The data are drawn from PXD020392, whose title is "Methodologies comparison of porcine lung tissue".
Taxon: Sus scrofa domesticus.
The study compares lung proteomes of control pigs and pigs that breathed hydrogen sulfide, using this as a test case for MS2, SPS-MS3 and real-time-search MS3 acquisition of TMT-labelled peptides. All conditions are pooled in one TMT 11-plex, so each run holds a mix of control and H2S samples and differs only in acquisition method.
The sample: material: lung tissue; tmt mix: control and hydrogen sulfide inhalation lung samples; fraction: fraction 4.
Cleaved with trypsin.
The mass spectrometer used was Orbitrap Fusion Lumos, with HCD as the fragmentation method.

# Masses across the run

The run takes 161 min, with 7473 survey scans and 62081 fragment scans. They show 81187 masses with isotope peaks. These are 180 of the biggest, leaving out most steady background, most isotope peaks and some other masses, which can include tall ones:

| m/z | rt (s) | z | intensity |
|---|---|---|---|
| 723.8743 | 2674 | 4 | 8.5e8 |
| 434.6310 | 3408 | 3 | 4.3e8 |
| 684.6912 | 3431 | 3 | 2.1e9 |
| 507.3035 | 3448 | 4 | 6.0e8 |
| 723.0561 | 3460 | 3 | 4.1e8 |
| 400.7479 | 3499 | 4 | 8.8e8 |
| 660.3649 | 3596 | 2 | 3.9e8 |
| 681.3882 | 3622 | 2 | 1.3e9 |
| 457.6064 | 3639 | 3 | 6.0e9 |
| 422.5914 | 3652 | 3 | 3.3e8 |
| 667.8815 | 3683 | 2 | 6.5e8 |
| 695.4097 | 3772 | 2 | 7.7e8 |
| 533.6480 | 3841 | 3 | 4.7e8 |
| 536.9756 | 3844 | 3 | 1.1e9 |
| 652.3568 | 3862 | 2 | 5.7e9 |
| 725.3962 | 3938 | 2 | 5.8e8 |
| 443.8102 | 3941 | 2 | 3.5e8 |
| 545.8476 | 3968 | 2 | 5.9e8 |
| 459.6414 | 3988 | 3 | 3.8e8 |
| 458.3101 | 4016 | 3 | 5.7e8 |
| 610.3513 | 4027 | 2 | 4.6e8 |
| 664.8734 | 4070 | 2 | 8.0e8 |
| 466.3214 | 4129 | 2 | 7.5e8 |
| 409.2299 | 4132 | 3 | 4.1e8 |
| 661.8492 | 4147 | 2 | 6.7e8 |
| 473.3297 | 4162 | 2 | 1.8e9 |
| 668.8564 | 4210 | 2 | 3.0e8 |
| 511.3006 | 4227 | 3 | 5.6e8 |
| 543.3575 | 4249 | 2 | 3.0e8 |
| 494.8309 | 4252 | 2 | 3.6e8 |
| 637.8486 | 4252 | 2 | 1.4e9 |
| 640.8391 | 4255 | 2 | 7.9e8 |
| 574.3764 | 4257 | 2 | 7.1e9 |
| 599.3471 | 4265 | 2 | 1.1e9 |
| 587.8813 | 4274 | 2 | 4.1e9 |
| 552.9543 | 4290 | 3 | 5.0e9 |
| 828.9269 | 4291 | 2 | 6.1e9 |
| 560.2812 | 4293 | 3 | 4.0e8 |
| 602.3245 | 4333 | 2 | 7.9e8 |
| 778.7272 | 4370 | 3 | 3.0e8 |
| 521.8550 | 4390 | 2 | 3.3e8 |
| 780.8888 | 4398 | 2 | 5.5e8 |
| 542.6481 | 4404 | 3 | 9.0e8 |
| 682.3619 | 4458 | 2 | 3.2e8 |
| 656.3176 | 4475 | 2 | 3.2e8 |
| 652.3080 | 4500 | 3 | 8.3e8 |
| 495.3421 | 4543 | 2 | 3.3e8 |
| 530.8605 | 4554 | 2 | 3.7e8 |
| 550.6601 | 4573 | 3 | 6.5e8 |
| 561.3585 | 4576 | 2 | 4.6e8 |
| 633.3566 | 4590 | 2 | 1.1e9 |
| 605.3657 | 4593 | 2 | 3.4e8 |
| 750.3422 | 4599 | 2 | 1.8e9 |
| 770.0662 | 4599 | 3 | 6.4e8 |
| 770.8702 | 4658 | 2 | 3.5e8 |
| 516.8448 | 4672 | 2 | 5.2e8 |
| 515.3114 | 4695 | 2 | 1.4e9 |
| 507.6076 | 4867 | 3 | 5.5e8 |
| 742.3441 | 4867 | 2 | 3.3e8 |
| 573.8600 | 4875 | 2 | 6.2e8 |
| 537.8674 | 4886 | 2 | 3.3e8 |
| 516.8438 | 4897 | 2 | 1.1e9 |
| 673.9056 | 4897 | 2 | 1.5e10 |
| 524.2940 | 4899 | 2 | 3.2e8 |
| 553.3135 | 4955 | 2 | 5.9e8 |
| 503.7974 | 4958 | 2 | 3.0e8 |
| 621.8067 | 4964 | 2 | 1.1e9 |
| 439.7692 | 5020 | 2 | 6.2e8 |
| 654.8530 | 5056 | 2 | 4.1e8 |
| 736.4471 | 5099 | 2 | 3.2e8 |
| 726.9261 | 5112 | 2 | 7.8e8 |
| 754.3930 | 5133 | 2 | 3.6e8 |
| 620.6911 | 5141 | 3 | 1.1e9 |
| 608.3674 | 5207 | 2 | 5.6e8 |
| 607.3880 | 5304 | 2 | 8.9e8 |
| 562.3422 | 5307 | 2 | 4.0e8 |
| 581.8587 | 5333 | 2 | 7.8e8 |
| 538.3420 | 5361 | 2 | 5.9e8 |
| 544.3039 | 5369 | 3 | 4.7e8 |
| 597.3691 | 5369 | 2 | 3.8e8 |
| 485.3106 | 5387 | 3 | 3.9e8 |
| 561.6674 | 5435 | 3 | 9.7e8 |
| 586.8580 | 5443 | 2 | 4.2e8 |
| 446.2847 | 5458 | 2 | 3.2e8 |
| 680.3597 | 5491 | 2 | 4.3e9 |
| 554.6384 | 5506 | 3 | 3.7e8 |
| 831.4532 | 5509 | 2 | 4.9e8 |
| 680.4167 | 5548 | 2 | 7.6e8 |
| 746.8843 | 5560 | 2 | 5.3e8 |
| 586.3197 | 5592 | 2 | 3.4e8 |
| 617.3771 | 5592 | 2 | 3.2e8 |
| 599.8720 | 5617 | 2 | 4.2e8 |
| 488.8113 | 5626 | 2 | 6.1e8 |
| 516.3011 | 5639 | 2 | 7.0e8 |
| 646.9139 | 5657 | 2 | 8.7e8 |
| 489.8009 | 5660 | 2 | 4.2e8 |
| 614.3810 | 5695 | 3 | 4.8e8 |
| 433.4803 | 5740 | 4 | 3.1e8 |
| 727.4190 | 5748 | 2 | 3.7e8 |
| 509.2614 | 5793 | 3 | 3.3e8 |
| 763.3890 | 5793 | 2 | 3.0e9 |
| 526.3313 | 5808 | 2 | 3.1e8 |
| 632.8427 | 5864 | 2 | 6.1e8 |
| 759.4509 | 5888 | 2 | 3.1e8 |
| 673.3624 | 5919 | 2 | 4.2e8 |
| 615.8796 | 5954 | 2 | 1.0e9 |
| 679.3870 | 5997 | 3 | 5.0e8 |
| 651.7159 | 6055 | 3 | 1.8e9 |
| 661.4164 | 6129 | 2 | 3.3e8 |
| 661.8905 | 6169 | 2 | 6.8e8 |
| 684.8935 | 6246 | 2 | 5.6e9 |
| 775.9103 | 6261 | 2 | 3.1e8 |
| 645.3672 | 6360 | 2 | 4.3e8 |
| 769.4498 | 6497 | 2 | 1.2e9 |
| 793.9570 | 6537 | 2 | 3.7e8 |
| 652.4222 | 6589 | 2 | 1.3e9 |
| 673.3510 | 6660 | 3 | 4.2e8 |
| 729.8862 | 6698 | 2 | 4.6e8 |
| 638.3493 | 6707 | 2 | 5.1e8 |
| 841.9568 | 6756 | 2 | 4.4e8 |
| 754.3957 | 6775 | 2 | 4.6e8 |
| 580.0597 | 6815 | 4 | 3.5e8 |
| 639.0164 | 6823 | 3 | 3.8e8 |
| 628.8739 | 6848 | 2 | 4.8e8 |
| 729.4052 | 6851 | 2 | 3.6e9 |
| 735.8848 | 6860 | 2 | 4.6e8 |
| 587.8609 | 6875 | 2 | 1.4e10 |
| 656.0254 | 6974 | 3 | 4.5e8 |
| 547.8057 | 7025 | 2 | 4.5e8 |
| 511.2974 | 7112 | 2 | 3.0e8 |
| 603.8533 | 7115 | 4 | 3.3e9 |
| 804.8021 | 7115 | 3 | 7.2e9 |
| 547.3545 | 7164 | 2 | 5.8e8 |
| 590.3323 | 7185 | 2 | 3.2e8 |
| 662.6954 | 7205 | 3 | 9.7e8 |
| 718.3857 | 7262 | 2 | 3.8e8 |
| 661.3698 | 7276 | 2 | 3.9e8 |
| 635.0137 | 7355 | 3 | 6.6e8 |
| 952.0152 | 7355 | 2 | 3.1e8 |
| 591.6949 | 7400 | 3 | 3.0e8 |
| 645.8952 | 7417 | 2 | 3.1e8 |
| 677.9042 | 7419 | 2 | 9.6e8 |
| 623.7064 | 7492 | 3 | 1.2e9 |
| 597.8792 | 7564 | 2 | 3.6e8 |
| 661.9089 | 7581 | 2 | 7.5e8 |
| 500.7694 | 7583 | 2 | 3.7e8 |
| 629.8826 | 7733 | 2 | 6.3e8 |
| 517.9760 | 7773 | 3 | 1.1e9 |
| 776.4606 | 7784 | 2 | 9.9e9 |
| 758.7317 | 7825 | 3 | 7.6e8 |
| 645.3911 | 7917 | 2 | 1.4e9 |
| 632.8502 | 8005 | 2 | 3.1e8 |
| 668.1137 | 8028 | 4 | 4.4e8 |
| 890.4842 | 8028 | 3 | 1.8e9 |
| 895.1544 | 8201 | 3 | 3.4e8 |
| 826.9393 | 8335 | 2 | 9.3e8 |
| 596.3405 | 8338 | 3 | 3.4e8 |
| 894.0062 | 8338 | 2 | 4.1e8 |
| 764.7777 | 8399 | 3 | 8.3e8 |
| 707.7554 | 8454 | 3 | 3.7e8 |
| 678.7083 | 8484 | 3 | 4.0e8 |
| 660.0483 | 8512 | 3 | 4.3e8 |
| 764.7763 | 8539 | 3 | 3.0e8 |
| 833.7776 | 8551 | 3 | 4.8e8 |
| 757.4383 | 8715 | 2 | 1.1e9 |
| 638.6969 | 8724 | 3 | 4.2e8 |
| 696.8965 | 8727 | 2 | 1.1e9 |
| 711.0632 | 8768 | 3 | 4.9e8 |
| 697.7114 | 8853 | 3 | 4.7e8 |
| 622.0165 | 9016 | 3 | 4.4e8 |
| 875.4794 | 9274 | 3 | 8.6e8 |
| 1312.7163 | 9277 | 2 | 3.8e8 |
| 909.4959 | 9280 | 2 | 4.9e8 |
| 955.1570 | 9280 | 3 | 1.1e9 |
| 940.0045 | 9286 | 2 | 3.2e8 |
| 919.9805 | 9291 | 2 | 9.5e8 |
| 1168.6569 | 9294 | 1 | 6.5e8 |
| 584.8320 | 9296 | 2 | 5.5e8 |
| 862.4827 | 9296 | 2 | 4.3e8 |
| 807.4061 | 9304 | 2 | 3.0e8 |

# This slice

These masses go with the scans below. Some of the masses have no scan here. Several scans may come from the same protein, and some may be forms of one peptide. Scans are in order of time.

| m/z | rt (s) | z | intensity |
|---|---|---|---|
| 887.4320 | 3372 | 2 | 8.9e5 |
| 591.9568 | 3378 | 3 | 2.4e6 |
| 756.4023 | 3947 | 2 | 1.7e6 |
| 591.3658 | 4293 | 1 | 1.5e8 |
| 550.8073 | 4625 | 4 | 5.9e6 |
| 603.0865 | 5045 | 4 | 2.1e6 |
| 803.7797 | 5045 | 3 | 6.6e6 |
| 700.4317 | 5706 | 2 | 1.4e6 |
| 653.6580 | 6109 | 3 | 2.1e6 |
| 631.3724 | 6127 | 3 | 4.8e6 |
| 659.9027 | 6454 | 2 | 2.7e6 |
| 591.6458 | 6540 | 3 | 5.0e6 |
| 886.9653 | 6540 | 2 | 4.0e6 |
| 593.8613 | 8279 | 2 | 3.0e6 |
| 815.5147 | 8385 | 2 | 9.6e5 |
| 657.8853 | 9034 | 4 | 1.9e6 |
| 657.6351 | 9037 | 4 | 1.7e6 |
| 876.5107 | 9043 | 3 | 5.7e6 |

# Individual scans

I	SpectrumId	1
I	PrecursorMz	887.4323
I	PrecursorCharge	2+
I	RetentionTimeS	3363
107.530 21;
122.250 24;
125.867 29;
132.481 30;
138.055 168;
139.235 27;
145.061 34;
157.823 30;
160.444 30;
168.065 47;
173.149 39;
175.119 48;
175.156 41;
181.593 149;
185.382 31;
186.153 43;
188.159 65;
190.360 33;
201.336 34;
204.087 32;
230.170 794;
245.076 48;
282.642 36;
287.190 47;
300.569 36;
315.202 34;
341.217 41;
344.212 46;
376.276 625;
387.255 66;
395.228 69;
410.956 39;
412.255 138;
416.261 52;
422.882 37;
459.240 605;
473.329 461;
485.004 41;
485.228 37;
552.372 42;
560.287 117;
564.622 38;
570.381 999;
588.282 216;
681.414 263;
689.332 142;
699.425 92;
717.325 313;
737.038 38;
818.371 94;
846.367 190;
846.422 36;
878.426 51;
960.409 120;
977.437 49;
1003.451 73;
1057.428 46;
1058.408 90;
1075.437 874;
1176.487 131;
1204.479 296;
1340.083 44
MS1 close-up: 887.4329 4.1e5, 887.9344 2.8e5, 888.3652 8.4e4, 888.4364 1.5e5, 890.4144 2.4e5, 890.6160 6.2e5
Proposed sequence: [+229.1629]-GGDEEENDEPPK[+229.1629]
Reliability: 99%
Protein: Nuclear pore complex protein Nup50 (NUP50, A0A8D0YVE4)
Peak labels: y1 = 376.276 | y2 = 473.329 | y3 = 570.381 | y4 = 699.425 | b1 = 287.190 | b2 = 344.212 | b3 = 459.240 | b4 = 588.282 | b5 = 717.325 | b6 = 846.367 | b7 = 960.409 | b8 = 1075.437 | b9 = 1204.479 | y3-H2O = 552.372 | y4-H2O = 681.414 | b8-H2O = 1057.428 | b8-NH3 = 1058.408 | a4 = 560.287 | a5 = 689.332 | a6 = 818.371 | a9 = 1176.487 | p-H2O++ = 878.426 | DE internal = 245.076 | intact tag = 230.170

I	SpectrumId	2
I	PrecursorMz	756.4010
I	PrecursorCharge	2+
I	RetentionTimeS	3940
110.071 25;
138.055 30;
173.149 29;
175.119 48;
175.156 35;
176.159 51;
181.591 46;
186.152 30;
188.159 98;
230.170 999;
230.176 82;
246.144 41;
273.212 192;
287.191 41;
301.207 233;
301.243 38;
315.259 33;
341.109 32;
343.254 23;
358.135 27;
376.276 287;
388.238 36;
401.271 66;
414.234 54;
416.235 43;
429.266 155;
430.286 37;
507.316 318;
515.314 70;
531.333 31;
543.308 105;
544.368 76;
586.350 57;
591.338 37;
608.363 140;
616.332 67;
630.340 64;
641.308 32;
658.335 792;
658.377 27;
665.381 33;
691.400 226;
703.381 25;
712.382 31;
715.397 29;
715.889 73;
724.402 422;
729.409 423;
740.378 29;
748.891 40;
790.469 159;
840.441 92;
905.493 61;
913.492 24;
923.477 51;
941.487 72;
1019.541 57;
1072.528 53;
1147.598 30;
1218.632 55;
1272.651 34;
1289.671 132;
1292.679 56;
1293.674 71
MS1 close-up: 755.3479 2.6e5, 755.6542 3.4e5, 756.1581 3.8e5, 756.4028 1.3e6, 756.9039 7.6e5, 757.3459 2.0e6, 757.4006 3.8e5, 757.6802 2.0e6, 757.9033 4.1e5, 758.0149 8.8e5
Proposed sequence: [+229.1629]-AQNDVM[+15.9949]TMK[+229.1629]
Reliability: 99%
Protein: B-cell receptor-associated protein (BCAP29, A0A8D0TS41)
Peak labels: y1 = 376.276 | y2 = 507.316 | y3 = 608.363 | b1 = 301.207 | b2 = 429.266 | b3 = 543.308 | b4 = 658.335 | y3-NH3 = 591.338 | y4-CH4SO = 691.400 | y5-CH4SO = 790.469 | y6-CH4SO = 905.493 | y7-CH4SO = 1019.541 | y8-CH4SO = 1147.598 | b4-NH3 = 641.308 | b5-NH3 = 740.378 | b6-CH4SO = 840.441 | b7-CH4SO = 941.487 | b8-CH4SO = 1072.528 | a1 = 273.212 | a2 = 401.271 | a3 = 515.314 | a4 = 630.340 | p-CH4SO++ = 724.402 | QND internal = 358.135 | intact tag = 230.170

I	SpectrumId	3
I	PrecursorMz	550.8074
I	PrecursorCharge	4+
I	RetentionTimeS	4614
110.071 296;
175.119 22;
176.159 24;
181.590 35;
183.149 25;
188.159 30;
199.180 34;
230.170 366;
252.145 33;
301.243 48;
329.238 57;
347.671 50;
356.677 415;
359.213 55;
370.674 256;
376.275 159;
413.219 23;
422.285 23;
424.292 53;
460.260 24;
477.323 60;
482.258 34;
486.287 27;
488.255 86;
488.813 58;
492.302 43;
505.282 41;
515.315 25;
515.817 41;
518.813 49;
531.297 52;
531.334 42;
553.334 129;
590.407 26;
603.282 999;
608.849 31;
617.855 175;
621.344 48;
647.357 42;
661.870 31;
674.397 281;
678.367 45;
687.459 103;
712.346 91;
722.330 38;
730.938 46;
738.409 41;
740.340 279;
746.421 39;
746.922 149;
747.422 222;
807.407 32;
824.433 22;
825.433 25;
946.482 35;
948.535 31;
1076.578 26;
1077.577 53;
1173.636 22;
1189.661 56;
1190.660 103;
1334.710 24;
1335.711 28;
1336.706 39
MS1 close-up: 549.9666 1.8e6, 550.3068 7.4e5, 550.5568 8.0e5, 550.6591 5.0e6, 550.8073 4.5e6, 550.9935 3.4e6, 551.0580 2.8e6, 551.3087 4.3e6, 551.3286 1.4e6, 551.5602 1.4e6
Proposed sequence: [+229.1629]-EEDHILEEENK[+229.1629]K[+229.1629]
Reliability: 99%
Protein: B-cell receptor-associated protein (BCAP29, A0A8D0TS41)
Peak labels: y1 = 376.275 | y3++ = 424.292 | y4++ = 488.813 | y5++ = 553.334 | y6++ = 617.855 | y7++ = 674.397 | y8++ = 730.938 | b1 = 359.213 | b2 = 488.255 | b3 = 603.282 | b4 = 740.340 | b4++ = 370.674 | y6-H2O++ = 608.849 | b4-H2O = 722.330 | a2 = 460.260 | a4 = 712.346 | imm. H = 110.071 | intact tag = 230.170
Likely co-fragmented peptide: [+229.1629]-VYEGERPLTK[+229.1629] [z=3] - y2 = 477.323 | b2 = 492.302 | y3 = 590.407 | b3 = 621.344 | b4 = 678.367 | y4 = 687.459 | b5 = 807.407

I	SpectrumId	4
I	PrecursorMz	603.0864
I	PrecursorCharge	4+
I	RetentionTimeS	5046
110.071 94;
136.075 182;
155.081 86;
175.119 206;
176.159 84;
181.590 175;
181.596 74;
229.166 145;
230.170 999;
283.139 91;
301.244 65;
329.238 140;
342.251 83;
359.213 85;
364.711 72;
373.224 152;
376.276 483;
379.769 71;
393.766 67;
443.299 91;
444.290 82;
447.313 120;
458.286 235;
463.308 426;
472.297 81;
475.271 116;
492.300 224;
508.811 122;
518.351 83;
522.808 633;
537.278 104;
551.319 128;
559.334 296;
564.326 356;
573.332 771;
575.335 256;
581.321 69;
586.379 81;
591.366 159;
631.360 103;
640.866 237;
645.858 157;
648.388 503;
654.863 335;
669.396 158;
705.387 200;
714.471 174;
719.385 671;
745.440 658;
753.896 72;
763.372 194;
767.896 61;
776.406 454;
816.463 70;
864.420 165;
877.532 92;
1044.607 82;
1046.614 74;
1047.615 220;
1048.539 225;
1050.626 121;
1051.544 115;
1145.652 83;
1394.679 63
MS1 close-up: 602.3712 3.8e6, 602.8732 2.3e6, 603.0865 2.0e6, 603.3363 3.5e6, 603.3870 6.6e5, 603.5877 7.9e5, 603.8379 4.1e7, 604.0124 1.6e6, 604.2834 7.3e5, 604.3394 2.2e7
Proposed sequence: [+229.1629]-K[+229.1629]QAEETYENIPGQSK[+229.1629]
Reliability: 99%
Protein: Importin 5 (IPO5, A0A5G2RIC0)
Peak labels: y1 = 376.276 | y2 = 463.308 | y3 = 591.366 | y4 = 648.388 | y5 = 745.440 | y5++ = 373.224 | b3++ = 393.766 | b4++ = 458.286 | b5 = 1044.607 | b5++ = 522.808 | b6 = 1145.652 | b6++ = 573.332 | b7++ = 654.863 | b8++ = 719.385 | b9++ = 776.406 | y4-NH3 = 631.360 | y5-NH3++ = 364.711 | b6-H2O++ = 564.326 | b7-H2O++ = 645.858 | b9-NH3++ = 767.896 | PG internal = 155.081 | PGQ internal = 283.139 | imm. Y = 136.075 | intact tag = 230.170

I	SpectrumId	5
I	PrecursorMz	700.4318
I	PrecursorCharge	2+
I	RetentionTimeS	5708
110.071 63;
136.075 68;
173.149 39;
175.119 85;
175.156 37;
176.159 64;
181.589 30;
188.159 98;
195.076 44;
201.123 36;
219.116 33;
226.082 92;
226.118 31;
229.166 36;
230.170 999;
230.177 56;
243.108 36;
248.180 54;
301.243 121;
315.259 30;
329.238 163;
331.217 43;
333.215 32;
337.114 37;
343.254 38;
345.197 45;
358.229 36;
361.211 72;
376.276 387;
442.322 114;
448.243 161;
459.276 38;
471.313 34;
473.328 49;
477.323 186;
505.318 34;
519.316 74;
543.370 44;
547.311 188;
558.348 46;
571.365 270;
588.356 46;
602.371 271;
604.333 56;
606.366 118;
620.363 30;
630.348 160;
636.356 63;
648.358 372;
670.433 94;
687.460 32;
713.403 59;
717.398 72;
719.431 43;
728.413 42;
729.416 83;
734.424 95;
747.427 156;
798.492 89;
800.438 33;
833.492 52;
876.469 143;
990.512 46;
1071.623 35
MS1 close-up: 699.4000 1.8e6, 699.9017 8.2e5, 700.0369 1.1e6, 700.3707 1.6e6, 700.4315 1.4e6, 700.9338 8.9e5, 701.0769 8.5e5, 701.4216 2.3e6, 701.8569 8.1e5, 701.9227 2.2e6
Proposed sequence: [+229.1629]-VLEVQPEK[+229.1629]
Reliability: 99%
Protein: Histone-arginine methyltransferase CARM1 (LOC106509183, A0A8D1LFV3)
Peak labels: y1 = 376.276 | y2 = 505.318 | y3 = 602.371 | y7 = 1071.623 | b1 = 329.238 | b2 = 442.322 | b3 = 571.365 | b4 = 670.433 | b5 = 798.492 | y4-NH3 = 713.403 | a1 = 301.243 | a3 = 543.370 | intact tag = 230.170

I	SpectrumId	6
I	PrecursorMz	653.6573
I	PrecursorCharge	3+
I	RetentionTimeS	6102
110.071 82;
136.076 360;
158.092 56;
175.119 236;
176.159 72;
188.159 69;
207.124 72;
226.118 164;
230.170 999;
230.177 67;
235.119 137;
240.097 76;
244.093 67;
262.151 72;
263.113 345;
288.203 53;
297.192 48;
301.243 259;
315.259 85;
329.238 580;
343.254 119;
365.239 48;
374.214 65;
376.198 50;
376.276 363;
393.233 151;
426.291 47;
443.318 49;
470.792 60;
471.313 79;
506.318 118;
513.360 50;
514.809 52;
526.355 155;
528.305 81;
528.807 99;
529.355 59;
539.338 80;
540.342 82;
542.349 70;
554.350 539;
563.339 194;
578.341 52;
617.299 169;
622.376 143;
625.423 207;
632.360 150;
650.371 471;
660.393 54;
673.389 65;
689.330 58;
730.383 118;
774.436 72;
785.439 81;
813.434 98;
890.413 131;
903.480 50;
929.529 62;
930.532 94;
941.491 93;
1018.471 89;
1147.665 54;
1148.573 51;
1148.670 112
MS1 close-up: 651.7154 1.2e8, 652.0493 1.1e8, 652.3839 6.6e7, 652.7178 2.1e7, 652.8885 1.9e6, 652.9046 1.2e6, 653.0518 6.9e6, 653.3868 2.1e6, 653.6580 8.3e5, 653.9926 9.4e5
Proposed sequence: [+229.1629]-YIGSYQQC[+57.0215]INEAQR
Reliability: 99%
Protein: Coatomer subunit epsilon (COPE, A0A8D1IM92)
Peak labels: y1 = 175.119 | y3 = 374.214 | y5 = 617.299 | y6 = 730.383 | y7 = 890.413 | y8 = 1018.471 | b1 = 393.233 | b2 = 506.318 | b3 = 563.339 | b4 = 650.371 | b5 = 813.434 | b6 = 941.491 | y1-NH3 = 158.092 | b4-H2O = 632.360 | a1 = 365.239 | a4 = 622.376 | a5 = 785.439 | imm. Y = 136.076 | intact tag = 230.170

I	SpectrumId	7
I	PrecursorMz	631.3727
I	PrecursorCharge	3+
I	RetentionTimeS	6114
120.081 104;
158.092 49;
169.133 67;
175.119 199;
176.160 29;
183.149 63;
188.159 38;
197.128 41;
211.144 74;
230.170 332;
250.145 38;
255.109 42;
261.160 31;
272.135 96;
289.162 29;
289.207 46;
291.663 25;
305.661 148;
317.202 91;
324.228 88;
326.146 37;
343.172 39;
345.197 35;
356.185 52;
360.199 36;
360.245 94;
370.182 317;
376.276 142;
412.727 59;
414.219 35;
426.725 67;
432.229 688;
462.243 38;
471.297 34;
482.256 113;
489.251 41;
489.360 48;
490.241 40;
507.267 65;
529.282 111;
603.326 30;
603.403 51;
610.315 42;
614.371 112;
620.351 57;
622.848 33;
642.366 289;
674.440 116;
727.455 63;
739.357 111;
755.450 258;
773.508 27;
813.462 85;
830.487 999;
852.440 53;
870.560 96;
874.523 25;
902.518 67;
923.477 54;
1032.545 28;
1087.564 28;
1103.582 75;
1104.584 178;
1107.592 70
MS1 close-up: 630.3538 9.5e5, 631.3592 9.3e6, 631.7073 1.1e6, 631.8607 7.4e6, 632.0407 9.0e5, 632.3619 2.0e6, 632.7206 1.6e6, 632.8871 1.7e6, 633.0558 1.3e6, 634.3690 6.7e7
Proposed sequence: [+229.1629]-DHQEIAVPVANLK[+229.1629]
Reliability: 99%
Protein: Nucleoplasmin-3 (NPM3, A0A8D1HBC5)
Peak labels: y1 = 376.276 | y2 = 489.360 | y3 = 603.403 | y4 = 674.440 | y5 = 773.508 | y6 = 870.560 | b1 = 345.197 | b2 = 482.256 | b3 = 610.315 | b3++ = 305.661 | b4 = 739.357 | b4++ = 370.182 | b5 = 852.440 | b5++ = 426.725 | b6 = 923.477 | b6++ = 462.243 | a1 = 317.202 | intact tag = 230.170
Likely co-fragmented peptide: [+229.1629]-SDPILFANR [z=2] - y1 = 175.119 | y2 = 289.162 | y3 = 360.199 | b2 = 432.229 | y4 = 507.267 | b3 = 529.282 | y5 = 620.351 | b4 = 642.366 | b5 = 755.450 | y7 = 830.487 | b6 = 902.518

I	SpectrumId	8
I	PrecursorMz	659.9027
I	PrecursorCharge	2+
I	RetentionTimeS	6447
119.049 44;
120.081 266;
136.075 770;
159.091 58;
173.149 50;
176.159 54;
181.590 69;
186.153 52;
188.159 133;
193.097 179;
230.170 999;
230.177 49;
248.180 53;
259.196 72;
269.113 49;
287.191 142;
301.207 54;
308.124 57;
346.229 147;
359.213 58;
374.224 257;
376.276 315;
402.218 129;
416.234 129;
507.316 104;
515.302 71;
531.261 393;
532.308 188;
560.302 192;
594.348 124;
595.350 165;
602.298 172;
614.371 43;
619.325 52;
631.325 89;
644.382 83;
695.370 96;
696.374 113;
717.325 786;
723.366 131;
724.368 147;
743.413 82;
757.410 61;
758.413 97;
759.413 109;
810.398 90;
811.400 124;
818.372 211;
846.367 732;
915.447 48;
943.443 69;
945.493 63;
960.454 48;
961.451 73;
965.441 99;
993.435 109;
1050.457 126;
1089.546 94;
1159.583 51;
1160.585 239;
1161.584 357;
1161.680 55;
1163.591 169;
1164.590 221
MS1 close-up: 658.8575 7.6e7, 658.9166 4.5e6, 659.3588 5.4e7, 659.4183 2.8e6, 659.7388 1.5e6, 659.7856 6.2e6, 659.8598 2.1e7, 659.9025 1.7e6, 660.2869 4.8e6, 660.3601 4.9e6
Proposed sequence: [+229.1629]-GDLVELSK[+229.1629]
Reliability: 90%
Protein: Histone-arginine methyltransferase CARM1 (LOC106509183, A0A8D1LFV3)
Peak labels: y1 = 376.276 | b1 = 287.191 | b2 = 402.218 | b3 = 515.302 | b4 = 614.371 | b5 = 743.413 | a1 = 259.196 | a2 = 374.224 | intact tag = 230.170
Likely co-fragmented peptide: [+229.1629]-GSWYSMK[+229.1629] [z=2] - y2 = 507.316 | b3 = 560.302 | y3 = 594.348 | b4 = 723.366 | y4 = 757.410 | b5 = 810.398

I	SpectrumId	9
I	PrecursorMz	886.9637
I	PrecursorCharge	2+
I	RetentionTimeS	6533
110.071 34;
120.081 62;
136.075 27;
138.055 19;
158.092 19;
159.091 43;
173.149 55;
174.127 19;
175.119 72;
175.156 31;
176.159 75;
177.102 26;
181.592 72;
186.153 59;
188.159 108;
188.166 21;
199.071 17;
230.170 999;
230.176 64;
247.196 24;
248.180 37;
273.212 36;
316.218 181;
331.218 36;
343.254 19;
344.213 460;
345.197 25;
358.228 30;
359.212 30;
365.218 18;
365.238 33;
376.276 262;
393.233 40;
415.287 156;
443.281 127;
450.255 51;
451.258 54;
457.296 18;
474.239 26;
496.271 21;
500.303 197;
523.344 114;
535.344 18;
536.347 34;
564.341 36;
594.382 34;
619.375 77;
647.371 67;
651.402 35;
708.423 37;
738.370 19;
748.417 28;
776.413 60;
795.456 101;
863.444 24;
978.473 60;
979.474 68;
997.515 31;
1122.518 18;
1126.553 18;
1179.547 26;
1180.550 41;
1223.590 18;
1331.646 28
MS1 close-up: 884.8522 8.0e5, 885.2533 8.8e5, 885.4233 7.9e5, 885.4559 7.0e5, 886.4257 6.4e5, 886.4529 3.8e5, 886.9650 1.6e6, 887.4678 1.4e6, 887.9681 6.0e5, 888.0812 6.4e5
Proposed sequence: [+229.1629]-NVGFESDSGGAFK[+229.1629]
Reliability: 99%
Protein: Nuclear pore complex protein Nup50 (NUP50, A0A8D0YVE4)
Peak labels: y1 = 376.276 | y2 = 523.344 | y3 = 594.382 | y4 = 651.402 | y5 = 708.423 | y6 = 795.456 | y8 = 997.515 | y9 = 1126.553 | b1 = 344.213 | b2 = 443.281 | b3 = 500.303 | b4 = 647.371 | b5 = 776.413 | b6 = 863.444 | b7 = 978.473 | b9 = 1122.518 | b10 = 1179.547 | a1 = 316.218 | a2 = 415.287 | a4 = 619.375 | a5 = 748.417 | imm. F = 120.081 | intact tag = 230.170 | b7 M+1 = 979.474

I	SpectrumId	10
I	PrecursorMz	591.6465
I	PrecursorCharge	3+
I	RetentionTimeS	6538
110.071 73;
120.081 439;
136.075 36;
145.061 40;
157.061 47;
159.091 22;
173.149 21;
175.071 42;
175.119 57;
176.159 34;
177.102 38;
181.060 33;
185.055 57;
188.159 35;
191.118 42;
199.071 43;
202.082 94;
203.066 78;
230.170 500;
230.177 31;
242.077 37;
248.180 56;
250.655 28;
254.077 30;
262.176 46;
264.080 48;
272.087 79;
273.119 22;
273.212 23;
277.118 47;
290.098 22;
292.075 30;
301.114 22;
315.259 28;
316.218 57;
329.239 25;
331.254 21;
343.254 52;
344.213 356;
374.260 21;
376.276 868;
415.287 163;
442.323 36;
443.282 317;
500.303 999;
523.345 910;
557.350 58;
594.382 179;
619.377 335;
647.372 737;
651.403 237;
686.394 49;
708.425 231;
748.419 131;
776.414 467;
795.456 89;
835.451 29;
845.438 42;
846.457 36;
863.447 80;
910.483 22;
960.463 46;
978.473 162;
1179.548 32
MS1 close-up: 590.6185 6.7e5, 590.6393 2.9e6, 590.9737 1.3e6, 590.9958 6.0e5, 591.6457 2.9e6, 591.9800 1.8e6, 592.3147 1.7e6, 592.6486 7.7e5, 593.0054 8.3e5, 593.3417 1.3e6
Same neutral mass as scan 9, at another charge and at about the same time. Shared peaks include scan 9's b7, b10, y1, y2, y3, y4, y5 and y6.
Proposed sequence: [+229.1629]-NVGFESDSGGAFK[+229.1629]
Reliability: 99%
Protein: Nuclear pore complex protein Nup50 (NUP50, A0A8D0YVE4)
Peak labels: y1 = 376.276 | y2 = 523.345 | y2++ = 262.176 | y3 = 594.382 | y4 = 651.403 | y5 = 708.425 | y6 = 795.456 | y7 = 910.483 | b1 = 344.213 | b2 = 443.282 | b3 = 500.303 | b4 = 647.372 | b5 = 776.414 | b6 = 863.447 | b7 = 978.473 | b10 = 1179.548 | b6-H2O = 845.438 | b7-H2O = 960.463 | a1 = 316.218 | a2 = 415.287 | a4 = 619.377 | a5 = 748.419 | a6 = 835.451 | SG internal = 145.061 | SD-CO internal = 175.071 | SD-H2O internal = 185.055 | SGG internal = 202.082 | SD internal = 203.066 | SDS-H2O internal = 272.087 | SGGA internal = 273.119 | FE internal = 277.118 | SDS internal = 290.098 | imm. F = 120.081 | intact tag = 230.170

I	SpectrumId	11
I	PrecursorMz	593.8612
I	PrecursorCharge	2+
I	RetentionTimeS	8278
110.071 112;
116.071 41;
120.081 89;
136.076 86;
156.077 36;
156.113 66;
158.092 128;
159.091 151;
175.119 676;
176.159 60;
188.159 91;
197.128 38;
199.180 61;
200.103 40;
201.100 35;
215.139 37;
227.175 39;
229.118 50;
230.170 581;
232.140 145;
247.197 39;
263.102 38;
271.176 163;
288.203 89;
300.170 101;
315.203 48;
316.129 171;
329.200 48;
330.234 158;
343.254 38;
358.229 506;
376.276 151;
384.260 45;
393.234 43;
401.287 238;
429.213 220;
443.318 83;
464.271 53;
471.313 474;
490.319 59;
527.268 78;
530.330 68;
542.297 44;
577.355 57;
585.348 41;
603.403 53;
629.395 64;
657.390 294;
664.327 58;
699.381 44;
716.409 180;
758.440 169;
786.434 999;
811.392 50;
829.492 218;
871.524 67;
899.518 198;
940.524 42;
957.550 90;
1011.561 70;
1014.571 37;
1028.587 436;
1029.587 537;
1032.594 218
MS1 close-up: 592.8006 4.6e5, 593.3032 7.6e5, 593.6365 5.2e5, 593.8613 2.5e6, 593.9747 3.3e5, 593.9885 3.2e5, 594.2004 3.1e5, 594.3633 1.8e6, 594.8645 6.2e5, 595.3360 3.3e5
Proposed sequence: [+229.1629]-QIWEILR
Reliability: 99%
Protein: Histone-arginine methyltransferase CARM1 (LOC106509183, A0A8D1LFV3)
Peak labels: y1 = 175.119 | y2 = 288.203 | y3 = 401.287 | y4 = 530.330 | y5 = 716.409 | y6 = 829.492 | b1 = 358.229 | b2 = 471.313 | b3 = 657.390 | b4 = 786.434 | b5 = 899.518 | y1-NH3 = 158.092 | y2-NH3 = 271.176 | y3-NH3 = 384.260 | y5-NH3 = 699.381 | a1 = 330.234 | a2 = 443.318 | a3 = 629.395 | a4 = 758.440 | a5 = 871.524 | p-NH3++ = 585.348 | IL-CO internal = 199.180 | IL internal = 227.175 | IW internal = 300.170 | WE internal = 316.129 | IWE internal = 429.213 | IWEI internal = 542.297 | imm. W = 159.091 | intact tag = 230.170

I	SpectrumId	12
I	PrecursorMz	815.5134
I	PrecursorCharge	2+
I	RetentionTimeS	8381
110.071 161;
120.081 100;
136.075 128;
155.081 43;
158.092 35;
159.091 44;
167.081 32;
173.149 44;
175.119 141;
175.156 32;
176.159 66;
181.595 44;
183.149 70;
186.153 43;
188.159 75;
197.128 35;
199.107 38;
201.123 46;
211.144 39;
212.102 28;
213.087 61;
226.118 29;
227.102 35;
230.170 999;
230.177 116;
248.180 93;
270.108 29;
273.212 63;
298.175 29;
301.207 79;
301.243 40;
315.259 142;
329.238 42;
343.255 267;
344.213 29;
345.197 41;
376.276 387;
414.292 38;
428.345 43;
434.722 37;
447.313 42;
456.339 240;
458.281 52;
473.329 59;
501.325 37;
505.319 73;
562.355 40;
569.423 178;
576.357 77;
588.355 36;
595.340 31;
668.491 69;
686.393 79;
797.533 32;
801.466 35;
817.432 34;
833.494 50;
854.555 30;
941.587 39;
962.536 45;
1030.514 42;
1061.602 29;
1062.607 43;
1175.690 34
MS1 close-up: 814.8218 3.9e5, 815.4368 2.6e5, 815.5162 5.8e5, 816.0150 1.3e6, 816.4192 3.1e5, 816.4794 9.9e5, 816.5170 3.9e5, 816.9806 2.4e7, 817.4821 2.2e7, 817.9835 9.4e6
Proposed sequence: [+229.1629]-LLLVEGSIAEK[+229.1629]
Reliability: 99%
Protein: Secreted frizzled-related protein 3 (FRZB, A0A4X1SQG3)
Peak labels: y1 = 376.276 | y2 = 505.319 | y3 = 576.357 | y6 = 833.494 | y7 = 962.536 | y8 = 1061.602 | b1 = 343.255 | b2 = 456.339 | b3 = 569.423 | b4 = 668.491 | b5 = 797.533 | b6 = 854.555 | b7 = 941.587 | a1 = 315.259 | a2 = 428.345 | intact tag = 230.170

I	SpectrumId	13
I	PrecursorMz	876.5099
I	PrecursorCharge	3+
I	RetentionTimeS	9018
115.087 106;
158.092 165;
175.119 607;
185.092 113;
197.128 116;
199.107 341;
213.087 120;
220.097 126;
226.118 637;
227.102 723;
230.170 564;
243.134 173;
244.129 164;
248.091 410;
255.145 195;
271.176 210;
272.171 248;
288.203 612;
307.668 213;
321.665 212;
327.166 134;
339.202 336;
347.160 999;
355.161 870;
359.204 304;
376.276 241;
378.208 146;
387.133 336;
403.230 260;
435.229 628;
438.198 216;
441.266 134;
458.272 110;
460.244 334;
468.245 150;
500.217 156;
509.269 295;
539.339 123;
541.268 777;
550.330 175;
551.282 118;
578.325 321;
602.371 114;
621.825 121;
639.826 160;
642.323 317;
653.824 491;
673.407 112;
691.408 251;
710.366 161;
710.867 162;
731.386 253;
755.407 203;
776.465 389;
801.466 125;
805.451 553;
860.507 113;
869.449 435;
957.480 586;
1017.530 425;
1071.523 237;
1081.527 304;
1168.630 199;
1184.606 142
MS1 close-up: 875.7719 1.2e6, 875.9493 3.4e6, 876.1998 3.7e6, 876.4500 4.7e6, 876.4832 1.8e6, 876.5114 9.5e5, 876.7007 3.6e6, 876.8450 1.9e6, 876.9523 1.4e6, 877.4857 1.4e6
Proposed sequence: [+229.1629]-FGVVLDEIK[+229.1629]PSSAPELQAIR
Reliability: 60%
Competing matches: [+229.1629]-LNVSTGLSK[+229.1629]K[+229.1629]NFTDM[+15.9949]LR - 10%
More than one peptide fits the precursor and some of the fragments.
Protein: Coatomer subunit epsilon (COPE, A0A8D1IM92), if the peptide is right
Peak labels for the first candidate: y1 = 175.119 | y2 = 288.203 | y11 = 1168.630 | b6 = 860.507 | y1-NH3 = 158.092 | y2-NH3 = 271.176 | intact tag = 230.170
Likely co-fragmented peptide: [+229.1629]-M[+15.9949]QHLNPDPQLIPEQITTDINPEC[+57.0215]LVSPR [z=4] - y2 = 272.171 | y3 = 359.204 | y4 = 458.272 | b3 = 642.323 | y6 = 731.386 | b4 = 755.407 | b5 = 869.449 | y8 = 957.480 | y9 = 1071.523 | b7 = 1081.527 | y10 = 1184.606

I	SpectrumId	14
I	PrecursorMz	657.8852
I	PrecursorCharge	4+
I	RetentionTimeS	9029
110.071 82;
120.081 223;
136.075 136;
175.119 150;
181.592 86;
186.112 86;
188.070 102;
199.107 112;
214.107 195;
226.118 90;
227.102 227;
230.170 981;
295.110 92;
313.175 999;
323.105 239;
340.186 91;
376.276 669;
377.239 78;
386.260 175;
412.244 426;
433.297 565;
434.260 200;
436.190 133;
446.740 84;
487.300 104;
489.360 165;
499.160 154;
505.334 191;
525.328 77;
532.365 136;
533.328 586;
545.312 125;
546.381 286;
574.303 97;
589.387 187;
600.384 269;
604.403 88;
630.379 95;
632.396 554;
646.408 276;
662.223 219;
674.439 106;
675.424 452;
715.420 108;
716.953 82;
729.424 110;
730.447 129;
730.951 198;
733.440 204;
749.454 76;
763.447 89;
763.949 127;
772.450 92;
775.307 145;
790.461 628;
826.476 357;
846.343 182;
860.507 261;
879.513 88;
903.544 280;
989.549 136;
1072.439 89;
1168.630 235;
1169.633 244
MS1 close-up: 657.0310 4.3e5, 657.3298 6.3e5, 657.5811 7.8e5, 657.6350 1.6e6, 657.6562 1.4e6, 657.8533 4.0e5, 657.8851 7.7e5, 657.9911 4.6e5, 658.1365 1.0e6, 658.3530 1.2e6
Proposed sequence: [+229.1629]-FGVVLDEIK[+229.1629]PSSAPELQAIR isolated at M+1
Reliability: 99%
Protein: Coatomer subunit epsilon (COPE, A0A8D1IM92)
Peak labels: y1 = 175.119 | y4 = 487.300 | y5 = 600.384 | y6 = 729.424 | y7 = 826.476 | y11 = 1168.630 | y12++ = 763.447 | b1 = 377.239 | b2 = 434.260 | b3 = 533.328 | b4 = 632.396 | b6 = 860.507 | b7 = 989.549 | b9++ = 730.447 | a3 = 505.334 | a4 = 604.403 | PEL internal = 340.186 | DEIK[+229.1629] internal = 715.420 | imm. F = 120.081 | intact tag = 230.170 | b9++ M+1 = 730.951 | y12++ M+1 = 763.949 | y11 M+1 = 1169.633

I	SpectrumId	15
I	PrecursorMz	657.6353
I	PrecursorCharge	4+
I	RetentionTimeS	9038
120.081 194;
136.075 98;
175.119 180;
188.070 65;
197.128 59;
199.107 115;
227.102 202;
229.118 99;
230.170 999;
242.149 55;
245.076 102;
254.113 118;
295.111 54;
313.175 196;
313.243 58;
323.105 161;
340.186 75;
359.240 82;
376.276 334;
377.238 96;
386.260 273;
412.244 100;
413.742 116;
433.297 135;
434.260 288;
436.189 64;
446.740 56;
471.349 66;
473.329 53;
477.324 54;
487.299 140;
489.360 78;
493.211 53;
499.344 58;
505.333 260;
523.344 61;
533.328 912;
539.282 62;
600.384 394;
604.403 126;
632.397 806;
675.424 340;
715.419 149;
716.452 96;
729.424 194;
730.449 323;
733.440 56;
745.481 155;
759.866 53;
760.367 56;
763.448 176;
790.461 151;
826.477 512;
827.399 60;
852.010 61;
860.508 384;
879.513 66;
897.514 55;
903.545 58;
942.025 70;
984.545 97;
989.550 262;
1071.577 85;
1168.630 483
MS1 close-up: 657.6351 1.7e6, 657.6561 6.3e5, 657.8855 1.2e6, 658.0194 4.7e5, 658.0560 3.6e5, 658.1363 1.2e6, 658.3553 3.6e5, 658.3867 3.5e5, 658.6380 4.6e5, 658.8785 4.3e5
Proposed sequence: [+229.1629]-FGVVLDEIK[+229.1629]PSSAPELQAIR
Reliability: 99%
Protein: Coatomer subunit epsilon (COPE, A0A8D1IM92)
Peak labels: y1 = 175.119 | y3 = 359.240 | y4 = 487.299 | y5 = 600.384 | y6 = 729.424 | y7 = 826.477 | y7++ = 413.742 | y8 = 897.514 | y9 = 984.545 | y10 = 1071.577 | y11 = 1168.630 | y12++ = 763.448 | y15++ = 942.025 | b1 = 377.238 | b2 = 434.260 | b3 = 533.328 | b4 = 632.397 | b5 = 745.481 | b6 = 860.508 | b7 = 989.550 | b9++ = 730.449 | a3 = 505.333 | a4 = 604.403 | PE-CO internal = 199.107 | PE internal = 227.102 | LD internal = 229.118 | LQ internal = 242.149 | DE internal = 245.076 | PEL internal = 340.186 | IK[+229.1629] internal = 471.349 | PELQA internal = 539.282 | DEIK[+229.1629] internal = 715.419 | imm. F = 120.081 | intact tag = 230.170

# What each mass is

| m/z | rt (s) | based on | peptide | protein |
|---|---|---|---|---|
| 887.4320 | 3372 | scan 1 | [+229.1629]-GGDEEENDEPPK[+229.1629] | NUP50 |
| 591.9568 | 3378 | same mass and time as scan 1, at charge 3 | [+229.1629]-GGDEEENDEPPK[+229.1629] | NUP50 |
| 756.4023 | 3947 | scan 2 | [+229.1629]-AQNDVM[+15.9949]TMK[+229.1629] | BCAP29 |
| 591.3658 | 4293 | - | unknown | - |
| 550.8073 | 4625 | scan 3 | [+229.1629]-EEDHILEEENK[+229.1629]K[+229.1629] | BCAP29 |
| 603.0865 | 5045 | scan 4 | [+229.1629]-K[+229.1629]QAEETYENIPGQSK[+229.1629] | IPO5 |
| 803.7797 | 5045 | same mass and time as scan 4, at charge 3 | [+229.1629]-K[+229.1629]QAEETYENIPGQSK[+229.1629] | IPO5 |
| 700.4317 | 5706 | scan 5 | [+229.1629]-VLEVQPEK[+229.1629] | Histone-arginine methyltransferase CARM1 (A0A8D1LFV3) |
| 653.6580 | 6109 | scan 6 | [+229.1629]-YIGSYQQC[+57.0215]INEAQR | COPE |
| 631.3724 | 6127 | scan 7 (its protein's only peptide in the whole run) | [+229.1629]-DHQEIAVPVANLK[+229.1629] | NPM3 (rests on one peptide) |
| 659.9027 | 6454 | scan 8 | [+229.1629]-GDLVELSK[+229.1629] | Histone-arginine methyltransferase CARM1 (A0A8D1LFV3) |
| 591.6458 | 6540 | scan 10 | [+229.1629]-NVGFESDSGGAFK[+229.1629] | NUP50 |
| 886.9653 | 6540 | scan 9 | [+229.1629]-NVGFESDSGGAFK[+229.1629] | NUP50 |
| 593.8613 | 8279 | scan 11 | [+229.1629]-QIWEILR | Histone-arginine methyltransferase CARM1 (A0A8D1LFV3) |
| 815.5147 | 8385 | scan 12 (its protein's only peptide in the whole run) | [+229.1629]-LLLVEGSIAEK[+229.1629] | FRZB (rests on one peptide) |
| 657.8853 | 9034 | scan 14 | [+229.1629]-FGVVLDEIK[+229.1629]PSSAPELQAIR isolated at M+1 | COPE |
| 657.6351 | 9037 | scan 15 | [+229.1629]-FGVVLDEIK[+229.1629]PSSAPELQAIR | COPE |
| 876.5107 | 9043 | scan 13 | [+229.1629]-FGVVLDEIK[+229.1629]PSSAPELQAIR (uncertain) | COPE, if the peptide is right |

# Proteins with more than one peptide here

- Scans 1, 9 and 10: 2 peptides of Nuclear pore complex protein Nup50 (NUP50, A0A8D0YVE4). These scans cover residues 84-96 and 372-383 of its 505 residues.
- Scans 2 and 3: 2 peptides of B-cell receptor-associated protein (BCAP29, A0A8D0TS41). These scans cover residues 168-179 and 201-209 of its 275 residues.
- Scans 5, 8 and 11: 3 peptides of Histone-arginine methyltransferase CARM1 (LOC106509183, A0A8D1LFV3). These scans cover residues 639-645, 703-710 and 793-800 of its 1147 residues.
- Scans 6, 14 and 15: 2 peptides of Coatomer subunit epsilon (COPE, A0A8D1IM92). These scans cover residues 27-40 and 66-85 of its 560 residues. Scan 13 may belong here too.